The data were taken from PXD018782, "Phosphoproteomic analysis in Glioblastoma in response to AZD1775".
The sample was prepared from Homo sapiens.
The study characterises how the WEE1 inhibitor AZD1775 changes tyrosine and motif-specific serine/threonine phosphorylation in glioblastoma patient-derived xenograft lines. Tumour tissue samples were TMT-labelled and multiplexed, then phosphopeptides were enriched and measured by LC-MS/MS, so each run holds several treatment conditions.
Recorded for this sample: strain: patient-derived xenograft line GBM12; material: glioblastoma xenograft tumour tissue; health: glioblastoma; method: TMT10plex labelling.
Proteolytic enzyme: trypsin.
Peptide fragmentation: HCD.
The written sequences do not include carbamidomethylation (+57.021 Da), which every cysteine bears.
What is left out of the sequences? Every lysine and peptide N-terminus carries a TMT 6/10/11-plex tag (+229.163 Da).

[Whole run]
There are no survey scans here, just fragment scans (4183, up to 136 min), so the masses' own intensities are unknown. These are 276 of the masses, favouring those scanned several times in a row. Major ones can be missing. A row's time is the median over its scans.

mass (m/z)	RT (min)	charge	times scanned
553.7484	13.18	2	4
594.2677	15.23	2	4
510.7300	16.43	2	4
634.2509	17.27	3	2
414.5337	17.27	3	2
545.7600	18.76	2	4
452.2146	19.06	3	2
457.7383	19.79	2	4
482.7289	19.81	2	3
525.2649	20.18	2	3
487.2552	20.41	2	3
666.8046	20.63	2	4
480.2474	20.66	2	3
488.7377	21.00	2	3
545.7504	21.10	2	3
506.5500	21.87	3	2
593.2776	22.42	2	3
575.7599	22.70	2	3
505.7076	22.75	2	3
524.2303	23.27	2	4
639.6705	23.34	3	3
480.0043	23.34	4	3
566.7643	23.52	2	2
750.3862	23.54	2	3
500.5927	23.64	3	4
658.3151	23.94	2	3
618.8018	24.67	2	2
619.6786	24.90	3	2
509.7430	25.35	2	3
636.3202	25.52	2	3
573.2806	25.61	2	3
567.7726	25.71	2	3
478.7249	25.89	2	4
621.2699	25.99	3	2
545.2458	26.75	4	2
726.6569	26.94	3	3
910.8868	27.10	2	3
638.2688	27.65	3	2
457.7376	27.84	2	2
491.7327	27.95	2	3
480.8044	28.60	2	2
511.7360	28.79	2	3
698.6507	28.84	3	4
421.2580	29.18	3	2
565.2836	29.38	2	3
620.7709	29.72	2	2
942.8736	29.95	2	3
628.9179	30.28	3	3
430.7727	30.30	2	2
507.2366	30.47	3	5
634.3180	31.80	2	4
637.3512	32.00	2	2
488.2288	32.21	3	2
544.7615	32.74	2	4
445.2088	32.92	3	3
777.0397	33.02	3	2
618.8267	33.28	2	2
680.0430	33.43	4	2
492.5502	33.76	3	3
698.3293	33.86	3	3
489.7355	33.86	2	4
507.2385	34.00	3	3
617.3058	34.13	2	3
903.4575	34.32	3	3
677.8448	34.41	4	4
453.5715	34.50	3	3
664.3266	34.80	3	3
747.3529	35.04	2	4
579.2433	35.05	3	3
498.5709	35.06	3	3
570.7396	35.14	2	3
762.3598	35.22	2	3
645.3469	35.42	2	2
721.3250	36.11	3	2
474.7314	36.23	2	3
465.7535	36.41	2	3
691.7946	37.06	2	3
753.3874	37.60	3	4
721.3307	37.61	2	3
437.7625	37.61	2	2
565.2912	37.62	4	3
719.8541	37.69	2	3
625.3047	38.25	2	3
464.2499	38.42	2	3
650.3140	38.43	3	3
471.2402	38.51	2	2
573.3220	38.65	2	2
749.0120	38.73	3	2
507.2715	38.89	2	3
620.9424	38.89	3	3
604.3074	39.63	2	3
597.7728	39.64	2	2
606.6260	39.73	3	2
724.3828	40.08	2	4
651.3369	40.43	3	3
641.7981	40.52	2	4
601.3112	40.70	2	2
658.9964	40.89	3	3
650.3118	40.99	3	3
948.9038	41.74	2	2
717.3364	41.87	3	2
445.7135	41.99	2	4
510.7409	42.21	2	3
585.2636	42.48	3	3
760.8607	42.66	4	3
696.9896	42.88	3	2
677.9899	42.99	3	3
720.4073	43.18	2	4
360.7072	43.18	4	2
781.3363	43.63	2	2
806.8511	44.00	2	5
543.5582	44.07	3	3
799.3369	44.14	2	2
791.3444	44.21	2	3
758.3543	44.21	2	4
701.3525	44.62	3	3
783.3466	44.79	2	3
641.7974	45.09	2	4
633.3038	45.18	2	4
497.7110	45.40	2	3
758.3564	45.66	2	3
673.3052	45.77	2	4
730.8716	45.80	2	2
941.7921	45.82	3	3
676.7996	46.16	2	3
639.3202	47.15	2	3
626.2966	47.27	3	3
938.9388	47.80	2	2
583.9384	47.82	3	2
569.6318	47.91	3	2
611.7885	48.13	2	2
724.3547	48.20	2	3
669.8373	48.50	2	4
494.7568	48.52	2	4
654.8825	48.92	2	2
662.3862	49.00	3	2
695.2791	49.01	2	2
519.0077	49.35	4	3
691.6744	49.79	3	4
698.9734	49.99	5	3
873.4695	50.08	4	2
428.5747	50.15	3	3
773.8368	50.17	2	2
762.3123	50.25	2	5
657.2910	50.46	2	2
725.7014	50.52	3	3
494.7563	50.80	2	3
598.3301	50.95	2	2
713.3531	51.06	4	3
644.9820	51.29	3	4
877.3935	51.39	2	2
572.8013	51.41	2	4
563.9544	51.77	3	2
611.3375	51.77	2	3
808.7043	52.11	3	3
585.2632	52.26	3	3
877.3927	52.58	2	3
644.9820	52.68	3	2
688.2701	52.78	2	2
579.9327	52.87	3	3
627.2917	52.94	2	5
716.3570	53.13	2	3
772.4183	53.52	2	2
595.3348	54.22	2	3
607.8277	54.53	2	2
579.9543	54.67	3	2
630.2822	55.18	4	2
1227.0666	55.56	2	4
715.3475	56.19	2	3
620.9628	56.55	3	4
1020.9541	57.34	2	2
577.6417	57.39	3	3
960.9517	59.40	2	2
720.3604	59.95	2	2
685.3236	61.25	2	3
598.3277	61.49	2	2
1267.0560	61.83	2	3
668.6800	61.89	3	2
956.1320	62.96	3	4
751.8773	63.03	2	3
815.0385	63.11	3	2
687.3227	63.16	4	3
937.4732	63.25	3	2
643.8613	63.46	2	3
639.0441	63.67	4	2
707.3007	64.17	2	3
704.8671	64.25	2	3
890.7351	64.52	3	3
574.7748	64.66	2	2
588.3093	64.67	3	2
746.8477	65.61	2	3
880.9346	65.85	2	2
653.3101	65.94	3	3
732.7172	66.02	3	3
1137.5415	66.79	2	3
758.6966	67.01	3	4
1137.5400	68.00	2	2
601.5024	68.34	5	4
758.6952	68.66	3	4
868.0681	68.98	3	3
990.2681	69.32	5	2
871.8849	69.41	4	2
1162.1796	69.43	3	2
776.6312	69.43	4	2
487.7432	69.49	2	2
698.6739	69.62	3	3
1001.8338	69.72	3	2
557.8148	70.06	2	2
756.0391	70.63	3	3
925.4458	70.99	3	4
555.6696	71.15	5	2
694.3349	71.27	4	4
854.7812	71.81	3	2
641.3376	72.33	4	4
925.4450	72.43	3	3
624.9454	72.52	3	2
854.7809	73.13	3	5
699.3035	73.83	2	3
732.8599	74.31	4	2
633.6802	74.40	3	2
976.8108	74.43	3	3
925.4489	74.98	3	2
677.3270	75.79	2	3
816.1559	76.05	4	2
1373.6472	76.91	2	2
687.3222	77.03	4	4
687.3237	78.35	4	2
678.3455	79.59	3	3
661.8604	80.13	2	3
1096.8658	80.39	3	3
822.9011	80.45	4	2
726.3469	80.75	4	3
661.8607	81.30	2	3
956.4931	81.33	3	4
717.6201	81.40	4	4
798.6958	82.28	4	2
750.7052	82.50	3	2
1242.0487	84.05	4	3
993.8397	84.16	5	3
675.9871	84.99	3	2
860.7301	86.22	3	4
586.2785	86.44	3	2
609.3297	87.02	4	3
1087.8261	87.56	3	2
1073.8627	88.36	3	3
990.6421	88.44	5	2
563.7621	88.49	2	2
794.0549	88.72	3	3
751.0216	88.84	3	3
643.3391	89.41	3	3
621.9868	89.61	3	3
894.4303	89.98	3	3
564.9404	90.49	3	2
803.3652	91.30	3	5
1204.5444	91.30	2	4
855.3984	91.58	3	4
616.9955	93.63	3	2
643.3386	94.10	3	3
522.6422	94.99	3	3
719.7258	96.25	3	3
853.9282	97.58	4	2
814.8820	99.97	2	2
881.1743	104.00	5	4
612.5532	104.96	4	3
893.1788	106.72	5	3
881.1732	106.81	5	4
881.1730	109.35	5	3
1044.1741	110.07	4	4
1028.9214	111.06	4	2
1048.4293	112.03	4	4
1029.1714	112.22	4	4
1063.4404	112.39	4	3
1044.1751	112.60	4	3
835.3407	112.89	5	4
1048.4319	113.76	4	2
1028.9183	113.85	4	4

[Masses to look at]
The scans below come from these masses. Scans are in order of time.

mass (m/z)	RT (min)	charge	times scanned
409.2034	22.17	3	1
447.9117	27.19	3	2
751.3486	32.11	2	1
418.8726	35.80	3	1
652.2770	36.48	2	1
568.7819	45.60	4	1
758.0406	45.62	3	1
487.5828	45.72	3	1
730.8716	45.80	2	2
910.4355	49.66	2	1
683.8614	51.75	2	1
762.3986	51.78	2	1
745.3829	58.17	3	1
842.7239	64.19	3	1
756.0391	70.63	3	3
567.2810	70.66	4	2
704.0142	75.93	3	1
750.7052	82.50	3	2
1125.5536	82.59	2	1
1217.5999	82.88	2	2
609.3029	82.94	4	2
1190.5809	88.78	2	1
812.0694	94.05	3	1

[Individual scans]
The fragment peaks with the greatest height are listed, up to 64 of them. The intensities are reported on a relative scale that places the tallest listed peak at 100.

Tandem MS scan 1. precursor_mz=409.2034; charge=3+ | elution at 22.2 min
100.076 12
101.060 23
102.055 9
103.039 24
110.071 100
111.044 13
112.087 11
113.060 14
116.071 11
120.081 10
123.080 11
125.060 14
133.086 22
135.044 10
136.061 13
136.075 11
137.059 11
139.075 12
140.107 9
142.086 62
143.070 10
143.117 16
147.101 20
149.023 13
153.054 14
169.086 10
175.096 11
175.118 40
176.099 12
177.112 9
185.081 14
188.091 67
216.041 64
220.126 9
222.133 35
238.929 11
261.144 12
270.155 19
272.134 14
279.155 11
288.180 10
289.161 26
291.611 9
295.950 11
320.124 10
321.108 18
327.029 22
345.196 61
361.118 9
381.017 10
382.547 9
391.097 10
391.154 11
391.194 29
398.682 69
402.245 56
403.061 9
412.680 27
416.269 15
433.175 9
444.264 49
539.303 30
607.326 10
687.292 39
Sequence: DVY(ph)HLNR (confidence 99%)
Ions assigned: {"110.071": "imm(H)", "216.041": "imm(Y(ph))", "345.196": "b1", "402.245": "y3", "444.264": "b2", "175.118": "y1", "687.292": "b3", "539.303": "y4", "412.680": "b4++", "289.161": "y2", "270.155": "y4++", "416.269": "a2", "272.134": "y2-NH3", "112.087": "imm(R-NH3)", "136.075": "imm(Y)"}

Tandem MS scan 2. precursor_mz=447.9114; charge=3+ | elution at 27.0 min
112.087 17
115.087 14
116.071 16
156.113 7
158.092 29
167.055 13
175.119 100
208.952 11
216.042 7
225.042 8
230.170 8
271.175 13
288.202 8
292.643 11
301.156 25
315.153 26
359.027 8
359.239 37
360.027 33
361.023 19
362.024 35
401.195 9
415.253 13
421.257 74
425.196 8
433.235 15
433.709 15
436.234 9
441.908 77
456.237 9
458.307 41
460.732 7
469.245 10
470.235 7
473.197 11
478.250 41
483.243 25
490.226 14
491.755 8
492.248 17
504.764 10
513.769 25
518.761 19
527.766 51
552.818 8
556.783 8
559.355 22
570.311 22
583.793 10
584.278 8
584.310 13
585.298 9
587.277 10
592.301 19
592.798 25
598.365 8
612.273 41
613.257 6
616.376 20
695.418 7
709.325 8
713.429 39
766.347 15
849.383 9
Sequence: Y(ph)RPGTVALR (confidence 99%)
Ions assigned: {"175.119": "y1", "441.908": "parent-H2O+++", "527.766": "b7++", "612.273": "b2-NH3", "458.307": "y4", "713.429": "y7", "359.239": "y3", "158.092": "y1-NH3", "315.153": "b2++", "483.243": "b6-H2O++", "559.355": "y5", "616.376": "y6", "518.761": "b7-H2O++", "492.248": "b6++", "112.087": "imm(R-NH3)", "433.709": "b5-H2O++", "766.347": "b4-NH3", "271.175": "y2-NH3", "584.310": "b8++", "415.253": "parent-H3PO4+++", "473.197": "b1", "288.202": "y2", "598.365": "y6-H2O", "709.325": "b3-NH3", "230.170": "whole tag", "216.042": "imm(Y(ph))", "695.418": "y7-H2O"}

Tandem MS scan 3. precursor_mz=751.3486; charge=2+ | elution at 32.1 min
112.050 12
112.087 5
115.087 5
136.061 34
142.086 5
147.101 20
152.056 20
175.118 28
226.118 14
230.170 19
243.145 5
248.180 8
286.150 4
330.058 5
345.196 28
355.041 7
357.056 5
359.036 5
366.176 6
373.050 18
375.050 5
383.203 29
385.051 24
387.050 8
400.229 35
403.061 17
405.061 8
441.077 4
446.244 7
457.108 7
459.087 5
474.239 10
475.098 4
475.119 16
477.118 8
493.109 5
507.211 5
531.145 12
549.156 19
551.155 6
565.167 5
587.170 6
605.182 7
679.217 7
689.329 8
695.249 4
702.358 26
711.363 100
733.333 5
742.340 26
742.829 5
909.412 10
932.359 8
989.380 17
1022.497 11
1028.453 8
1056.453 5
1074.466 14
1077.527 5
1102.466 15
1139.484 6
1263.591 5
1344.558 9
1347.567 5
Sequence: DETNY(ph)GIPQR (confidence 99%)
Ions assigned: {"400.229": "y3", "383.203": "y3-NH3", "175.118": "y1", "345.196": "b1", "742.340": "parent-H2O++", "702.358": "parent-H3PO4++", "230.170": "whole tag", "989.380": "b6", "1102.466": "b7", "1074.466": "a7", "474.239": "b2", "932.359": "b5", "689.329": "b4", "1028.453": "y8", "446.244": "a2", "1139.484": "y9-H2O", "112.087": "imm(R-NH3)", "742.829": "parent-NH3++", "286.150": "y2-NH3"}

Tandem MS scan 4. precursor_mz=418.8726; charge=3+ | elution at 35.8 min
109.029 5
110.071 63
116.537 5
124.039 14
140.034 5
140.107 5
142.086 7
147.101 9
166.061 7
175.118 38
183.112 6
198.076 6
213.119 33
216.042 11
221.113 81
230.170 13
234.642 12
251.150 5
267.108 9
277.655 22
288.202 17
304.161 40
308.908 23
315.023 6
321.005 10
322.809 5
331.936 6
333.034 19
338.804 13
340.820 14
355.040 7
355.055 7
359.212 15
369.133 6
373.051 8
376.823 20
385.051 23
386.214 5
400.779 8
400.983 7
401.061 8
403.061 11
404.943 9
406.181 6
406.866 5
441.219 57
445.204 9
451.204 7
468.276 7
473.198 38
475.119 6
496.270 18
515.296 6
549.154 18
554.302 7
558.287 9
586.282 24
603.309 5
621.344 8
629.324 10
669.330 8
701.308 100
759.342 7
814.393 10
Sequence: Y(ph)LDIHER (confidence 99%)
Ions assigned: {"701.308": "b3", "221.113": "y3++", "110.071": "imm(H)", "441.219": "y3", "304.161": "y2", "473.198": "b1", "175.118": "y1", "586.282": "b2", "277.655": "y4++", "230.170": "whole tag", "216.042": "imm(Y(ph))", "814.393": "b4", "558.287": "a2", "445.204": "a1", "267.108": "int(HE)", "669.330": "y5", "554.302": "y4", "386.214": "parent-H3PO4+++", "251.150": "int(IH)"}

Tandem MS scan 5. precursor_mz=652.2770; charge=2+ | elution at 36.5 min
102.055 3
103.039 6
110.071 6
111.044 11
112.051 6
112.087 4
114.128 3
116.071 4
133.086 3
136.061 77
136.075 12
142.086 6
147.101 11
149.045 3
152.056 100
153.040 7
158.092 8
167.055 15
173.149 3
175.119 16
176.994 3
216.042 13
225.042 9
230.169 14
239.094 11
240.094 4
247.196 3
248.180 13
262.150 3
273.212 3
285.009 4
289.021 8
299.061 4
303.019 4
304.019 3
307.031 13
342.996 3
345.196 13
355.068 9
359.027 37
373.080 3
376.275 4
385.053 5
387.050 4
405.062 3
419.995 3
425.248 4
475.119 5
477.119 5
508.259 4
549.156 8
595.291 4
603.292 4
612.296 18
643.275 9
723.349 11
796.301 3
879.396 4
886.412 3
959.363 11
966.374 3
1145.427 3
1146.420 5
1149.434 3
Sequence: DYSQY(ph)YR (confidence 50%); or DYSQYY(ph)R (confidence 40%)
Localization is not certain.
Ions assigned for the first candidate: {"175.119": "y1", "230.169": "whole tag", "216.042": "imm(Y(ph))", "345.196": "b1", "136.075": "imm(Y)", "723.349": "b4", "959.363": "y6", "643.275": "parent-H2O++", "158.092": "y1-NH3", "595.291": "b3", "112.087": "imm(R-NH3)", "603.292": "parent-H3PO4++", "508.259": "b2", "966.374": "b5", "796.301": "y5"}

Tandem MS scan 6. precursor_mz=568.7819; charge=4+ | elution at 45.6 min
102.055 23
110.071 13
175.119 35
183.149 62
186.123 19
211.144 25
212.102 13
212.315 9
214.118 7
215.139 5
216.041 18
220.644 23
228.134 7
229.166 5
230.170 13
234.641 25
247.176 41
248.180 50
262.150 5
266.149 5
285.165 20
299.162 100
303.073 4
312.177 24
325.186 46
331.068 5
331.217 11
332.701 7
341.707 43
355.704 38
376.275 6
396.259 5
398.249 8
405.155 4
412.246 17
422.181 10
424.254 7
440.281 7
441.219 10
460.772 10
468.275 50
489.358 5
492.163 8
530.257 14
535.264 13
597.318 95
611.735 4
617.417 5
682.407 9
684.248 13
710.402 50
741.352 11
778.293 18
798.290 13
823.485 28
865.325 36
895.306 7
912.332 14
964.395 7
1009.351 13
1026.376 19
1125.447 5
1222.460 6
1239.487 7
Sequence: THEIIPINVNNNY(ph)EHR (confidence 99%)
Ions assigned: {"299.162": "b3++", "597.318": "b3", "183.149": "int(IP-CO)", "468.275": "b2", "710.402": "b4", "325.186": "int(PIN)", "355.704": "b4++", "175.119": "y1", "823.485": "b5", "211.144": "int(IP)", "234.641": "b2++", "312.177": "y2", "102.055": "imm(E)", "1026.376": "y7", "186.123": "int(NV-CO)", "216.041": "imm(Y(ph))", "412.246": "b5++", "912.332": "y6", "110.071": "imm(H)", "798.290": "y5", "1009.351": "y7-NH3", "684.248": "y4", "230.170": "whole tag", "331.217": "b1", "460.772": "b6++", "441.219": "y3", "682.407": "a4", "1239.487": "y9", "895.306": "y6-NH3", "228.134": "int(IN)", "440.281": "a2", "214.118": "int(NV)", "424.254": "int(PINV)", "1222.460": "y9-NH3", "1125.447": "y8", "611.735": "y9-NH3++"}

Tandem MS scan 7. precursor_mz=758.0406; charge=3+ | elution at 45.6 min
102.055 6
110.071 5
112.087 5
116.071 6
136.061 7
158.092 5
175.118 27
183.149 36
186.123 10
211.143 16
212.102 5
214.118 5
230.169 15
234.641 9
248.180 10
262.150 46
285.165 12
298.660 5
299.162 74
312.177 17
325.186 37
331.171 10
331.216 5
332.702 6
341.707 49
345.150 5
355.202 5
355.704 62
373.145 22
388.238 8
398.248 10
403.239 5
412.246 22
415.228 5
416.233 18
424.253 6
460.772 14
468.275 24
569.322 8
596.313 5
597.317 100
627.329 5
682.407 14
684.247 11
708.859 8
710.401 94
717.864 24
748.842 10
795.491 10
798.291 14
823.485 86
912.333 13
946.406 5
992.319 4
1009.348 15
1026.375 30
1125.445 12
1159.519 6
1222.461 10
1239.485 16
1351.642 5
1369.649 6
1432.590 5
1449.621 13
The same neutral mass as scan 6, at another charge and at about the same time. The peaks in common include that scan's y1, y2, y4, y5, y6, y7, y8 and y9.
Sequence: THEIIPINVNNNY(ph)EHR (confidence 99%)
Ions assigned: {"597.317": "b3", "710.401": "b4", "823.485": "b5", "299.162": "b3++", "355.704": "b4++", "325.186": "int(PIN)", "183.149": "int(IP-CO)", "1026.375": "y7", "175.118": "y1", "468.275": "b2", "412.246": "b5++", "312.177": "y2", "1239.485": "y9", "211.143": "int(IP)", "230.169": "whole tag", "1009.348": "y7-NH3", "460.772": "b6++", "798.291": "y5", "682.407": "a4", "912.333": "y6", "1449.621": "y11", "1125.445": "y8", "684.247": "y4", "795.491": "a5", "186.123": "int(NV-CO)", "1222.461": "y9-NH3", "234.641": "b2++", "569.322": "a3", "102.055": "imm(E)", "424.253": "int(PINV)", "110.071": "imm(H)", "331.216": "b1", "403.239": "b5-H2O++", "214.118": "int(NV)", "112.087": "imm(R-NH3)", "158.092": "y1-NH3", "1432.590": "y11-NH3"}

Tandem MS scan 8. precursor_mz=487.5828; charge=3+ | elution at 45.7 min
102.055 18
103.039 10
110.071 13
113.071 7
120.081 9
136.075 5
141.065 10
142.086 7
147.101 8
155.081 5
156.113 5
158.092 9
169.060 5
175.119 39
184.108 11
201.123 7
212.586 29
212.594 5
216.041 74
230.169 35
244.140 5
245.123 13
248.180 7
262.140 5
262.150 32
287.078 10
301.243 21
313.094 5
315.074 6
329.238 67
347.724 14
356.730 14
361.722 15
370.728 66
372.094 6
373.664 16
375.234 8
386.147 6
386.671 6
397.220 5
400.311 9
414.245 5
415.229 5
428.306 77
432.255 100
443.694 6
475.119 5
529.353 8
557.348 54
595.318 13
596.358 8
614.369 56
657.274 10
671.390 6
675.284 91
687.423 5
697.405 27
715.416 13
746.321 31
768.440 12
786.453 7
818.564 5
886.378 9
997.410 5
Sequence: VVEGTAY(ph)GLSR (confidence 99%)
Ions assigned: {"432.255": "y4", "675.284": "y5", "428.306": "b2", "216.041": "imm(Y(ph))", "329.238": "b1", "614.369": "b4", "557.348": "b3", "175.119": "y1", "230.169": "whole tag", "262.150": "y2", "746.321": "y6", "697.405": "b5-H2O", "301.243": "a1", "102.055": "imm(E)", "373.664": "y6++", "715.416": "b5", "245.123": "y2-NH3", "768.440": "b6-H2O", "287.078": "int(AY(ph)-CO)", "657.274": "y5-H2O", "400.311": "a2", "886.378": "y8-H2O", "158.092": "y1-NH3", "529.353": "a3", "596.358": "b4-H2O", "375.234": "y3", "201.123": "int(LS)", "786.453": "b6", "372.094": "int(AY(ph)G)", "315.074": "int(AY(ph))", "443.694": "y8-H2O++", "415.229": "y4-NH3", "687.423": "a5", "136.075": "imm(Y)", "414.245": "y4-H2O", "244.140": "y2-H2O"}

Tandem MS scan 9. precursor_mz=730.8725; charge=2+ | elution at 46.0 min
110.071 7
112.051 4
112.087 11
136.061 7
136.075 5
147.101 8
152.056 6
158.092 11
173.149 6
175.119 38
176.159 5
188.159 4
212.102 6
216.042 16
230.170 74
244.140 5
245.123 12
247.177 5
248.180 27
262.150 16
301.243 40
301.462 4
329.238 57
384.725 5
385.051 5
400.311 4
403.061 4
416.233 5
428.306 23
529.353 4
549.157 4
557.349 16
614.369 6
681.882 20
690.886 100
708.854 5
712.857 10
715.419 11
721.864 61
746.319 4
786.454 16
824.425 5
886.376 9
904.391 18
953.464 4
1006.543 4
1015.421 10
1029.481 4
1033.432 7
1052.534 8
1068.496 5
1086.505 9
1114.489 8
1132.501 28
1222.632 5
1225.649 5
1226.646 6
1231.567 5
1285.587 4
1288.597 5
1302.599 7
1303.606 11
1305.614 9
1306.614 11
Same neutral mass as scan 8, at another charge and at about the same time. The peaks in common include scan 8's b2, b3, b4, b5, b6, y1, y2 and y6.
Sequence: VVEGTAY(ph)GLSR (confidence 99%)
Ions assigned: {"230.170": "whole tag", "721.864": "parent-H2O++", "329.238": "b1", "301.243": "a1", "175.119": "y1", "1132.501": "y10", "428.306": "b2", "681.882": "parent-H3PO4++", "904.391": "y8", "786.454": "b6", "216.042": "imm(Y(ph))", "557.349": "b3", "262.150": "y2", "245.123": "y2-NH3", "715.419": "b5", "112.087": "imm(R-NH3)", "158.092": "y1-NH3", "1015.421": "y9-H2O", "886.376": "y8-H2O", "1086.505": "b8", "1114.489": "y10-H2O", "1033.432": "y9", "614.369": "b4", "136.075": "imm(Y)", "1068.496": "b8-H2O", "244.140": "y2-H2O", "1029.481": "b7", "746.319": "y6", "529.353": "a3", "400.311": "a2"}

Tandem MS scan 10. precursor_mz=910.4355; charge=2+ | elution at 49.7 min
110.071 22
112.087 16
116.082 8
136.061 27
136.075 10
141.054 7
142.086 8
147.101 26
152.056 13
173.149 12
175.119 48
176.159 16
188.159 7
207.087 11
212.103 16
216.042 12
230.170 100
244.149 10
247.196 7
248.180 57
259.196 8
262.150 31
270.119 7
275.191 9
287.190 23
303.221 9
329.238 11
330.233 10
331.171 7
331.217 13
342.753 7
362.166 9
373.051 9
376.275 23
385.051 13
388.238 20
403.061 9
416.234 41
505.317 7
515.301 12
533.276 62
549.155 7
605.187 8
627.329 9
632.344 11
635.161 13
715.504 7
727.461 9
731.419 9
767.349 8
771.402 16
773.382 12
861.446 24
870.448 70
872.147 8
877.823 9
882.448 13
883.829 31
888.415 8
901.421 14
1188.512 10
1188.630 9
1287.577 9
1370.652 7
Sequence: TSDVGGY(ph)YYEK (confidence 45%); or TSDVGGYYY(ph)EK (confidence 25%); or TSDVGGYY(ph)YEK (confidence 20%)
Localization is not certain.
Ions assigned for the first candidate: {"230.170": "whole tag", "533.276": "b3", "861.446": "parent-H3PO4++", "376.275": "y1", "901.421": "parent-H2O++", "331.217": "b1", "216.042": "imm(Y(ph))", "632.344": "b4", "1188.512": "y7", "136.075": "imm(Y)", "303.221": "a1", "1287.577": "y8", "505.317": "y2"}

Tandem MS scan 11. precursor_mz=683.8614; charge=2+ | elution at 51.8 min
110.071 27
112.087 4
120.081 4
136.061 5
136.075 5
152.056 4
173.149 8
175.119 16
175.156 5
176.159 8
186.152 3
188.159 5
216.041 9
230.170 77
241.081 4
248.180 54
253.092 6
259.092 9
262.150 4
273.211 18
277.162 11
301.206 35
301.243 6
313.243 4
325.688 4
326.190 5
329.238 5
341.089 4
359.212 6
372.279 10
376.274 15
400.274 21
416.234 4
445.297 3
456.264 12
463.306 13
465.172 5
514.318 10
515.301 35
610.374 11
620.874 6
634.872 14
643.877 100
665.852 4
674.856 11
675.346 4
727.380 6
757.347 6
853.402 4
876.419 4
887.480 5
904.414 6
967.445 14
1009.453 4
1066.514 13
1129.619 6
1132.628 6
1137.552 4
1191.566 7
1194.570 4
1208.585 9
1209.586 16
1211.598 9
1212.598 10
Sequence: AVNY(ph)FSK (confidence 99%)
Ions assigned: {"230.170": "whole tag", "301.206": "b1", "400.274": "b2", "273.211": "a1", "376.274": "y1", "634.872": "parent-H3PO4++", "967.445": "y5", "1066.514": "y6", "463.306": "y2", "610.374": "y3", "674.856": "parent-H2O++", "514.318": "b3", "372.279": "a2", "216.041": "imm(Y(ph))", "904.414": "b5", "757.347": "b4", "136.075": "imm(Y)", "120.081": "imm(F)", "675.346": "parent-NH3++", "876.419": "a5", "853.402": "y4", "445.297": "y2-H2O"}

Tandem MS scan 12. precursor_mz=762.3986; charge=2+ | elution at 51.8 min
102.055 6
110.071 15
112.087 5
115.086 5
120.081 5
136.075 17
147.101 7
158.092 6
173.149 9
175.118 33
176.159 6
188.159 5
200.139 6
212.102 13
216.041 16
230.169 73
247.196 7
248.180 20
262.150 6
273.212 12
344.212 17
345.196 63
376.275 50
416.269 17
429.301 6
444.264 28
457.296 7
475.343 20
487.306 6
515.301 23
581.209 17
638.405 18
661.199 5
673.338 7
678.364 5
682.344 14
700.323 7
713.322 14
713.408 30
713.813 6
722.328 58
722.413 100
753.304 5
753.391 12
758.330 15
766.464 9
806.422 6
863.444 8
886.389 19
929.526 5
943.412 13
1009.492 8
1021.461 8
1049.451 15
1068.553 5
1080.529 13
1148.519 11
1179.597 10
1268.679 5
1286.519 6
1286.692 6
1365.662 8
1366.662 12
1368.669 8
Sequence: DVAY(ph)QYVK (confidence 99%)
Ions assigned: {"230.169": "whole tag", "345.196": "b1", "376.275": "y1", "713.408": "parent-H3PO4++", "444.264": "b2", "515.301": "b3", "475.343": "y2", "886.389": "b5", "638.405": "y3", "136.075": "imm(Y)", "416.269": "a2", "216.041": "imm(Y(ph))", "1049.451": "b6", "758.330": "b4", "1080.529": "y6", "753.391": "parent-H2O++", "1148.519": "b7", "1179.597": "y7", "766.464": "y4", "1009.492": "y5", "1021.461": "a6", "487.306": "a3"}

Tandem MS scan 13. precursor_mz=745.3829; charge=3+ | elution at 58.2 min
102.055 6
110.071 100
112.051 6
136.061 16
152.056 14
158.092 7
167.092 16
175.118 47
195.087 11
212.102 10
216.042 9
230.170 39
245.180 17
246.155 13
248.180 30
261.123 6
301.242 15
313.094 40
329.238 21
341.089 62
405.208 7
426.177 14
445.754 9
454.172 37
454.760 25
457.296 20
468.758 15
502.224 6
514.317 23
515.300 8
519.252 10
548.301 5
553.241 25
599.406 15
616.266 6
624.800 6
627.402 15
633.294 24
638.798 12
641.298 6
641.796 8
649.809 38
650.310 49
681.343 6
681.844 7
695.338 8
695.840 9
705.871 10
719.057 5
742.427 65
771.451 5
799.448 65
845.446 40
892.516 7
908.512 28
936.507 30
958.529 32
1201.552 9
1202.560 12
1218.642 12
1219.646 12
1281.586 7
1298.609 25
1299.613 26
Sequence: VQGIDGHPY(ph)IVLNNTER (confidence 90%)
Ions assigned: {"110.071": "imm(H)", "799.448": "b6", "742.427": "b5", "341.089": "int(PY(ph))", "650.310": "y10++ isotope", "175.118": "y1", "313.094": "int(PY(ph)-CO)", "845.446": "y7", "230.170": "whole tag", "649.809": "y10++", "454.172": "int(PY(ph)I)", "958.529": "y8", "936.507": "b7", "908.512": "a7", "1299.613": "y10 isotope", "553.241": "int(PY(ph)IV)", "1298.609": "y10", "633.294": "y5", "514.317": "b3", "329.238": "b1", "457.296": "b2", "167.092": "int(GH-CO)", "599.406": "a4", "301.242": "a1", "627.402": "b4", "468.758": "b7++", "638.798": "b9++", "1202.560": "y9 isotope", "195.087": "int(GH)", "519.252": "y4", "695.840": "b10++ isotope", "216.042": "imm(Y(ph))", "1201.552": "y9", "695.338": "b10++", "641.796": "y10-NH3++ isotope", "1281.586": "y10-NH3", "158.092": "y1-NH3", "405.208": "y3", "616.266": "y5-NH3", "641.298": "y10-NH3++", "502.224": "y4-NH3", "102.055": "imm(E)", "771.451": "a6"}

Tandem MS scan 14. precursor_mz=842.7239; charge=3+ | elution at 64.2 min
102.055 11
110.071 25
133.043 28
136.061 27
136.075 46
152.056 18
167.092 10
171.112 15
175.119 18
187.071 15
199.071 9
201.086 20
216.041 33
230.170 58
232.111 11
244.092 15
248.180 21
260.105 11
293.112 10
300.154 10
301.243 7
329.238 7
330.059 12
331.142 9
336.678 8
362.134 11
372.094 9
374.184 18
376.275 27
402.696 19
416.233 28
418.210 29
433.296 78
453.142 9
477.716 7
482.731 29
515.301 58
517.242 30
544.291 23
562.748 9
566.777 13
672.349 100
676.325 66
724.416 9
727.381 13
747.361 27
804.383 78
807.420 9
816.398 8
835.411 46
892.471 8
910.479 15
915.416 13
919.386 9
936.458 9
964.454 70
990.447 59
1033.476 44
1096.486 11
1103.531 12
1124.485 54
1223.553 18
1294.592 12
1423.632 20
Sequence: ADQQYECVAEIGEGAY(ph)GK (confidence 99%)
Ions assigned: {"672.349": "b4", "804.383": "y5", "433.296": "y2", "964.454": "b6", "676.325": "y3", "990.447": "y7", "230.170": "whole tag", "1124.485": "b7", "835.411": "b5", "136.075": "imm(Y)", "216.041": "imm(Y(ph))", "133.043": "imm(C(cam))", "416.233": "b2", "747.361": "y4", "376.275": "y1", "544.291": "b3", "201.086": "int(AE)", "1423.632": "b10", "402.696": "y5++", "1223.553": "b8", "374.184": "y4++", "187.071": "int(GE)", "171.112": "int(VA)", "244.092": "int(DQ)", "915.416": "y6-H2O", "1294.592": "b9", "1103.531": "y8", "232.111": "int(CV-CO)", "260.105": "int(CV)", "102.055": "imm(E)", "1096.486": "a7", "300.154": "int(VAE)", "293.112": "int(YE)", "936.458": "a6", "453.142": "int(YEC)", "807.420": "a5", "331.142": "int(CVA)", "372.094": "int(GAY(ph))"}

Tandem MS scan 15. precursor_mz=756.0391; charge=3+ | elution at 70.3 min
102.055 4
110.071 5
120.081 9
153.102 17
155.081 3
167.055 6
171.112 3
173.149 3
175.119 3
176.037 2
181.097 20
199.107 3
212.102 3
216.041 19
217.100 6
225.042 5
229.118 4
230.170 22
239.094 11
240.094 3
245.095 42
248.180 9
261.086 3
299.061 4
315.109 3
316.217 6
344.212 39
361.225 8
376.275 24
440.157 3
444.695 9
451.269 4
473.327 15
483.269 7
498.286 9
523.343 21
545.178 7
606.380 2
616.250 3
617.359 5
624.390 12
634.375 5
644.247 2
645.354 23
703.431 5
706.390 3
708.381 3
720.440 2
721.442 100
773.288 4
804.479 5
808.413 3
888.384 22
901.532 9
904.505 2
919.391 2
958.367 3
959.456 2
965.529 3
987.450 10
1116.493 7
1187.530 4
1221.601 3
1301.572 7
Sequence: NPGFY(ph)VEANPM(ox)PTFK (confidence 99%)
Ions assigned: {"721.442": "y4", "245.095": "int(PM(ox))", "344.212": "b1", "376.275": "y1", "645.354": "b4", "888.384": "b5", "230.170": "whole tag", "523.343": "y2", "181.097": "int(PT-H2O)", "216.041": "imm(Y(ph))", "624.390": "y3", "987.450": "b6", "901.532": "y6-CH4SO", "120.081": "imm(F)", "498.286": "b3", "361.225": "y4++", "1301.572": "b9", "545.178": "int(PGFY(ph))", "1116.493": "b7", "483.269": "y6++", "316.217": "a1", "217.100": "int(PM(ox)-CO)", "703.431": "y4-H2O", "617.359": "a4", "804.479": "y5-CH4SO", "451.269": "y6-CH4SO++", "1187.530": "b8", "229.118": "int(VE)", "102.055": "imm(E)", "773.288": "int(PGFY(ph)VE)", "155.081": "int(PG)", "965.529": "y6", "199.107": "int(PT)", "171.112": "int(PT-CO)", "212.102": "int(NP)", "644.247": "int(PGFY(ph)V)", "959.456": "a6", "606.380": "y3-H2O"}

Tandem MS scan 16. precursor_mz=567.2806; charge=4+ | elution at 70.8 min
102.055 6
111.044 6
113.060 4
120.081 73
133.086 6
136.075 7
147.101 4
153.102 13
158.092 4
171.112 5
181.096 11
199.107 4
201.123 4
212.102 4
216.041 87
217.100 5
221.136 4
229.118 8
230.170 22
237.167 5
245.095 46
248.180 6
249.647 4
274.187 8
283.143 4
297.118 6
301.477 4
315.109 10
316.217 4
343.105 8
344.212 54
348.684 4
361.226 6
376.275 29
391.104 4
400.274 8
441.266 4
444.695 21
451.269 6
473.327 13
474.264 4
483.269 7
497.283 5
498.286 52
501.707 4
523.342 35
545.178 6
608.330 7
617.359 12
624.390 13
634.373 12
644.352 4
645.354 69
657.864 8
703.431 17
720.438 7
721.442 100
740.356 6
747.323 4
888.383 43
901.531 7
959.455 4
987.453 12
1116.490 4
Same neutral mass as scan 15, at another charge. Recurring here: that scan's b6, b7, y1, y2, y3, y4, y4++ and y6++.
Sequence: NPGFY(ph)VEANPM(ox)PTFK (confidence 99%)
Ions assigned: {"721.442": "y4", "216.041": "imm(Y(ph))", "120.081": "imm(F)", "645.354": "b4", "344.212": "b1", "498.286": "b3", "245.095": "int(PM(ox))", "888.383": "b5", "523.342": "y2", "376.275": "y1", "230.170": "whole tag", "703.431": "y4-H2O", "624.390": "y3", "617.359": "a4", "987.453": "b6", "181.096": "int(PT-H2O)", "315.109": "int(Y(ph)V-CO)", "229.118": "int(VE)", "343.105": "int(Y(ph)V)", "483.269": "y6++", "136.075": "imm(Y)", "901.531": "y6-CH4SO", "102.055": "imm(E)", "451.269": "y6-CH4SO++", "361.226": "y4++", "545.178": "int(PGFY(ph))", "171.112": "int(PT-CO)", "217.100": "int(PM(ox)-CO)", "391.104": "int(FY(ph))", "201.123": "int(VE-CO)", "474.264": "y6-H2O++", "316.217": "a1", "1116.490": "b7", "199.107": "int(PT)", "959.455": "a6", "441.266": "b2", "212.102": "int(NP)"}

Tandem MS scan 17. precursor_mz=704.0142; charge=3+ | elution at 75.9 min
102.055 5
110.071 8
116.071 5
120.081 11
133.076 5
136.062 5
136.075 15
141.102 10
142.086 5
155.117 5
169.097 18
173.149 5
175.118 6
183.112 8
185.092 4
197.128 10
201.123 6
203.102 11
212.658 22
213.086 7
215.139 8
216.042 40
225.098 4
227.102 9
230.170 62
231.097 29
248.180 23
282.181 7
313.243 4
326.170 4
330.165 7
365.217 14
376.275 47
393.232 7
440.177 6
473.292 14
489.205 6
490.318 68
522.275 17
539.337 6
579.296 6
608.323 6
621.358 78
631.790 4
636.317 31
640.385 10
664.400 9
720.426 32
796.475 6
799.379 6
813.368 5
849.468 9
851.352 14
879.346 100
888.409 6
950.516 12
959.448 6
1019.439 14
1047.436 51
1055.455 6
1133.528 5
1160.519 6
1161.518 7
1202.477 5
Sequence: YEGGY(ph)PALTEVMNK (confidence 99%)
Ions assigned: {"879.346": "b5", "621.358": "y3", "490.318": "y2", "230.170": "whole tag", "1047.436": "b7", "376.275": "y1", "216.042": "imm(Y(ph))", "720.426": "y4", "636.317": "b4", "231.097": "int(TE)", "169.097": "int(PA)", "522.275": "b2", "136.075": "imm(Y)", "1019.439": "a7", "473.292": "y2-NH3", "851.352": "a5", "950.516": "y6", "203.102": "int(TE-CO)", "197.128": "int(LT-H2O)", "141.102": "int(PA-CO)", "849.468": "y5", "215.139": "int(LT)", "393.232": "b1", "330.165": "int(TEV)", "1161.518": "b8 isotope", "213.086": "int(TE-H2O)", "282.181": "int(PAL)", "579.296": "b3", "1160.519": "b8", "608.323": "a4", "102.055": "imm(E)"}

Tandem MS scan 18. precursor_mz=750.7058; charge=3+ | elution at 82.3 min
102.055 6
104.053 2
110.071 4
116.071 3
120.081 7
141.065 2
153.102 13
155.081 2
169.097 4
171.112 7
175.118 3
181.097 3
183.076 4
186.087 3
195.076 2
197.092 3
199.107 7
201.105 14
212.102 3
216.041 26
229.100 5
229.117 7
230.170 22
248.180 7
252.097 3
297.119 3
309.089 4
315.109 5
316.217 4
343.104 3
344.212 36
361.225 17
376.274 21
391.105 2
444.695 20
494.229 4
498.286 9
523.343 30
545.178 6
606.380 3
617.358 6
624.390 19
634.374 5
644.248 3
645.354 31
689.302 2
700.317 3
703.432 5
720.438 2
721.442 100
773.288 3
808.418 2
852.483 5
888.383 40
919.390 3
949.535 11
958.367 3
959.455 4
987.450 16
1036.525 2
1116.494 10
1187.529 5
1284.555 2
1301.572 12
Compared with scan 16, the neutral mass is about 16.00 Da lighter. The peaks in common include scan 16's b5, b6, b7, y1, y2, y3, y4 and y4++.
Sequence: NPGFY(ph)VEANPMPTFK (confidence 99%)
Ions assigned: {"721.442": "y4", "888.383": "b5", "344.212": "b1", "645.354": "b4", "523.343": "y2", "216.041": "imm(Y(ph))", "230.170": "whole tag", "376.274": "y1", "624.390": "y3", "361.225": "y4++", "987.450": "b6", "201.105": "int(PM-CO)", "1301.572": "b9", "949.535": "y6", "1116.494": "b7", "498.286": "b3", "199.107": "int(PT)", "171.112": "int(PT-CO)", "229.117": "int(VE)", "120.081": "imm(F)", "545.178": "int(PGFY(ph))", "102.055": "imm(E)", "617.358": "a4", "1187.529": "b8", "229.100": "int(PM)", "315.109": "int(Y(ph)V-CO)", "852.483": "y5", "703.432": "y4-H2O", "316.217": "a1", "959.455": "a6", "773.288": "int(PGFY(ph)VE)", "186.087": "int(AN)", "212.102": "int(NP)", "181.097": "int(PT-H2O)", "343.104": "int(Y(ph)V)", "644.248": "int(PGFY(ph)V)", "606.380": "y3-H2O", "391.105": "int(FY(ph))", "155.081": "int(PG)", "1284.555": "b9-NH3", "104.053": "imm(M)"}

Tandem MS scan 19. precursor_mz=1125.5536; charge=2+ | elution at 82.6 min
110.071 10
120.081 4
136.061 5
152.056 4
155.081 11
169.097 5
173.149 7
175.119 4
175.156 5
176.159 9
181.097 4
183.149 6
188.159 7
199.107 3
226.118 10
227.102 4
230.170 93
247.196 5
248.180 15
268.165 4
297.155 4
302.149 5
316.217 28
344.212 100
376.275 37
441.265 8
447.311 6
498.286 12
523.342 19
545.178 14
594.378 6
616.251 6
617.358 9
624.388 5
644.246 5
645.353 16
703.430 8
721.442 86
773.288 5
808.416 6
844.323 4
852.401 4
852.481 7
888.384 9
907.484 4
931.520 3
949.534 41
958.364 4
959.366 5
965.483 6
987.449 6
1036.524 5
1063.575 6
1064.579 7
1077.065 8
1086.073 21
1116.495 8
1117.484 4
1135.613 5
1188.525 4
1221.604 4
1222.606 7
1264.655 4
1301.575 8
Same neutral mass as scan 18, at another charge and at about the same time. Shared peaks include scan 18's b7, b9, y1, y2, y3, y4, y5 and y6.
Sequence: NPGFY(ph)VEANPMPTFK (confidence 99%)
Ions assigned: {"344.212": "b1", "230.170": "whole tag", "721.442": "y4", "949.534": "y6", "376.275": "y1", "316.217": "a1", "523.342": "y2", "645.353": "b4", "545.178": "int(PGFY(ph))", "498.286": "b3", "155.081": "int(PG)", "617.358": "a4", "888.384": "b5", "1301.575": "b9", "1116.495": "b7", "703.430": "y4-H2O", "441.265": "b2", "852.481": "y5", "1064.579": "y7 isotope", "1063.575": "y7", "987.449": "b6", "302.149": "int(PGF)", "773.288": "int(PGFY(ph)VE)", "644.246": "int(PGFY(ph)V)", "624.388": "y3", "181.097": "int(PT-H2O)", "120.081": "imm(F)", "931.520": "y6-H2O", "199.107": "int(PT)"}

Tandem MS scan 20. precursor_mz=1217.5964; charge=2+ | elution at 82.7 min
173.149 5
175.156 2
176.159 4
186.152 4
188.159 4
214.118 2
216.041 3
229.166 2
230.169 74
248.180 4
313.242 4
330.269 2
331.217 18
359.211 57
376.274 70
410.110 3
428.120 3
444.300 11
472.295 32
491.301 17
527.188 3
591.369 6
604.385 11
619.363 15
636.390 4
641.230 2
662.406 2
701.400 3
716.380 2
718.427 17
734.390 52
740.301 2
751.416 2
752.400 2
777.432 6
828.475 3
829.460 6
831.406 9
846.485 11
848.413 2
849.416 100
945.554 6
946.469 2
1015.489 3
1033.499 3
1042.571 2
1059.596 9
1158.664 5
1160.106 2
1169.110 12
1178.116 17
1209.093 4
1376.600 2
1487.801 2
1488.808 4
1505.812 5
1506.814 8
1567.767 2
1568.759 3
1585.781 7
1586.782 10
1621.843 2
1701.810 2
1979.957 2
Sequence: ELFDDPSY(ph)VNVQNLDK (confidence 95%)
Ions assigned: {"849.416": "b5", "230.169": "whole tag", "376.274": "y1", "359.211": "b1", "734.390": "b4", "472.295": "b2", "331.217": "a1", "491.301": "y2", "718.427": "y4", "619.363": "b3", "604.385": "y3", "846.485": "y5", "444.300": "a2", "1586.782": "y11 isotope", "1059.596": "y7", "831.406": "b5-H2O", "1585.781": "y11", "945.554": "y6", "591.369": "a3", "829.460": "y5-NH3", "1158.664": "y8", "1209.093": "parent-NH3++", "828.475": "y5-H2O", "1568.759": "y11-NH3", "428.120": "int(PSY(ph))", "527.188": "int(PSY(ph)V)", "410.110": "int(PSY(ph)-H2O)", "216.041": "imm(Y(ph))", "701.400": "y4-NH3", "1033.499": "b7", "1015.489": "b7-H2O", "641.230": "int(PSY(ph)VN)", "1042.571": "y7-NH3", "740.301": "int(PSY(ph)VNV)", "716.380": "b4-H2O", "946.469": "b6", "1567.767": "y11-H2O", "214.118": "int(VN)"}

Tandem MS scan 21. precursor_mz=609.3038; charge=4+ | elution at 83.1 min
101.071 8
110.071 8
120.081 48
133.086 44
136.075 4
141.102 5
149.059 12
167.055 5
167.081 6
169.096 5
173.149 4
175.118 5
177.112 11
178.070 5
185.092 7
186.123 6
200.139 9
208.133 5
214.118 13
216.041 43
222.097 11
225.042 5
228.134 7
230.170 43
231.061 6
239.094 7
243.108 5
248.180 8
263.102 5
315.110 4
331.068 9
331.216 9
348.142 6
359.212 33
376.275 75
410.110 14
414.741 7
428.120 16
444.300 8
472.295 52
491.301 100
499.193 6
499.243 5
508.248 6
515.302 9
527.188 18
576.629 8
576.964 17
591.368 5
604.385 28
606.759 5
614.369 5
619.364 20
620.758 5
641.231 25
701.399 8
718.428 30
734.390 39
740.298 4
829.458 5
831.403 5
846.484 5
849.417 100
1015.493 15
Sequence: ELFDDPSY(ph)VNVQNLDK (confidence 50%); or ELFDDPS(ph)YVNVQNLDK (confidence 50%)
Localization is not certain.
Ions assigned for the first candidate: {"491.301": "y2", "849.417": "b5", "376.275": "y1", "472.295": "b2", "120.081": "imm(F)", "230.170": "whole tag", "216.041": "imm(Y(ph))", "734.390": "b4", "359.212": "b1", "718.428": "y4", "604.385": "y3", "641.231": "int(PSY(ph)VN)", "619.364": "b3", "527.188": "int(PSY(ph)V)", "428.120": "int(PSY(ph))", "1015.493": "b7-H2O", "410.110": "int(PSY(ph)-H2O)", "214.118": "int(VN)", "331.216": "a1", "200.139": "int(VQ-CO)", "331.068": "int(SY(ph))", "101.071": "imm(Q)", "701.399": "y4-NH3", "444.300": "a2", "185.092": "int(PS)", "414.741": "y5-H2O++", "228.134": "int(VQ)", "167.081": "int(PS-H2O)", "186.123": "int(VN-CO)", "231.061": "int(DD)", "829.458": "y5-NH3", "263.102": "int(FD)", "846.484": "y5", "831.403": "b5-H2O", "243.108": "int(QN)", "591.368": "a3", "136.075": "imm(Y)", "740.298": "int(PSY(ph)VNV)"}

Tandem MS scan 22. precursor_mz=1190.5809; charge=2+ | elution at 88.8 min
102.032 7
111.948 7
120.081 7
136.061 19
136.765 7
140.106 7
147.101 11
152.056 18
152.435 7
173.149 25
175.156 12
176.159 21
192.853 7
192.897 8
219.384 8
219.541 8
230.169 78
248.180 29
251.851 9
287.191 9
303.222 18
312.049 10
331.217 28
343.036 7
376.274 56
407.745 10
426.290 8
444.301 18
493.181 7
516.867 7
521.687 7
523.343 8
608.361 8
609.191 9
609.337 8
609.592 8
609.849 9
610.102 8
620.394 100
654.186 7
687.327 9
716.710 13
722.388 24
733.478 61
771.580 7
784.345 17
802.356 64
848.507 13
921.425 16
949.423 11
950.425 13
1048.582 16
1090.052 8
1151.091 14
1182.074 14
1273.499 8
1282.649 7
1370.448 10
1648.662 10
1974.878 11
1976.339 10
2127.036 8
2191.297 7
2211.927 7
Sequence: TLY(ph)DFPGNDAEDLPFK (confidence 99%)
Ions assigned: {"620.394": "y3", "230.169": "whole tag", "802.356": "b4", "733.478": "y4", "376.274": "y1", "331.217": "b1", "444.301": "b2", "303.222": "a1", "784.345": "b4-H2O", "921.425": "a5", "1048.582": "y7", "848.507": "y5", "949.423": "b5", "687.327": "b3", "426.290": "b2-H2O", "523.343": "y2", "120.081": "imm(F)"}

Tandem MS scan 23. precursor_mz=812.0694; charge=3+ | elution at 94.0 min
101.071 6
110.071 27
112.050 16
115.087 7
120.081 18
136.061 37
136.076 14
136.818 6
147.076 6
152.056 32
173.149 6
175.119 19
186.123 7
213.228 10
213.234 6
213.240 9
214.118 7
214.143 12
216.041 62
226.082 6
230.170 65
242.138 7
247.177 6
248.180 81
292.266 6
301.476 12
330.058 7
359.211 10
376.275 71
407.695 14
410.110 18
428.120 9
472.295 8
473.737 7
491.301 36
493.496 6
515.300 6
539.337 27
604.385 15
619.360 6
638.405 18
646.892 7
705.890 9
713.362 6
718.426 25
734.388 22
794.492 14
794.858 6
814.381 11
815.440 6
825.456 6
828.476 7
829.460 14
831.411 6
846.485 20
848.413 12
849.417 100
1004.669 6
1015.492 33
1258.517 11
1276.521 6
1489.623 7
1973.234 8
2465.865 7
The same neutral mass as scan 20, in a different charge state, but 11 min later. Recurring here: that scan's b3, b4, b5, y1, y2, y3, y4 and y5.
Sequence: ELFDDPSY(ph)VNVQNLDK (confidence 98%)
Ions assigned: {"849.417": "b5", "376.275": "y1", "230.170": "whole tag", "216.041": "imm(Y(ph))", "491.301": "y2", "1015.492": "b7-H2O", "718.426": "y4", "734.388": "b4", "846.485": "y5", "120.081": "imm(F)", "410.110": "int(PSY(ph)-H2O)", "604.385": "y3", "829.460": "y5-NH3", "136.076": "imm(Y)", "1258.517": "b8-H2O", "359.211": "b1", "428.120": "int(PSY(ph))", "472.295": "b2", "828.476": "y5-H2O", "619.360": "b3", "831.411": "b5-H2O", "101.071": "imm(Q)", "1276.521": "b8"}

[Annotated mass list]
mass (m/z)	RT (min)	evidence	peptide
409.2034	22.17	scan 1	DVY(ph)HLNR
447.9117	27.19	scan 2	Y(ph)RPGTVALR
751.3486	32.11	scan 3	DETNY(ph)GIPQR
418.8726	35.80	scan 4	Y(ph)LDIHER
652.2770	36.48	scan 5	DYSQY(ph)YR (site uncertain)
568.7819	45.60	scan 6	THEIIPINVNNNY(ph)EHR
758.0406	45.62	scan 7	THEIIPINVNNNY(ph)EHR
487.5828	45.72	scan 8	VVEGTAY(ph)GLSR
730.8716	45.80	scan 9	VVEGTAY(ph)GLSR
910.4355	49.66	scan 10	TSDVGGY(ph)YYEK (site uncertain)
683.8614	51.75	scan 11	AVNY(ph)FSK
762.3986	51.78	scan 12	DVAY(ph)QYVK
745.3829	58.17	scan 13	VQGIDGHPY(ph)IVLNNTER
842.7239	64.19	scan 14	ADQQYECVAEIGEGAY(ph)GK
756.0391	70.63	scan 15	NPGFY(ph)VEANPM(ox)PTFK
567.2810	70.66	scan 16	NPGFY(ph)VEANPM(ox)PTFK
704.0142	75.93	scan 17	YEGGY(ph)PALTEVMNK
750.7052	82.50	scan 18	NPGFY(ph)VEANPMPTFK
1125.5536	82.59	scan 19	NPGFY(ph)VEANPMPTFK
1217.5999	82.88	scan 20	ELFDDPSY(ph)VNVQNLDK
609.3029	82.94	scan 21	ELFDDPSY(ph)VNVQNLDK (site uncertain)
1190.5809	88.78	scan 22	TLY(ph)DFPGNDAEDLPFK
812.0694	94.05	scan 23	ELFDDPSY(ph)VNVQNLDK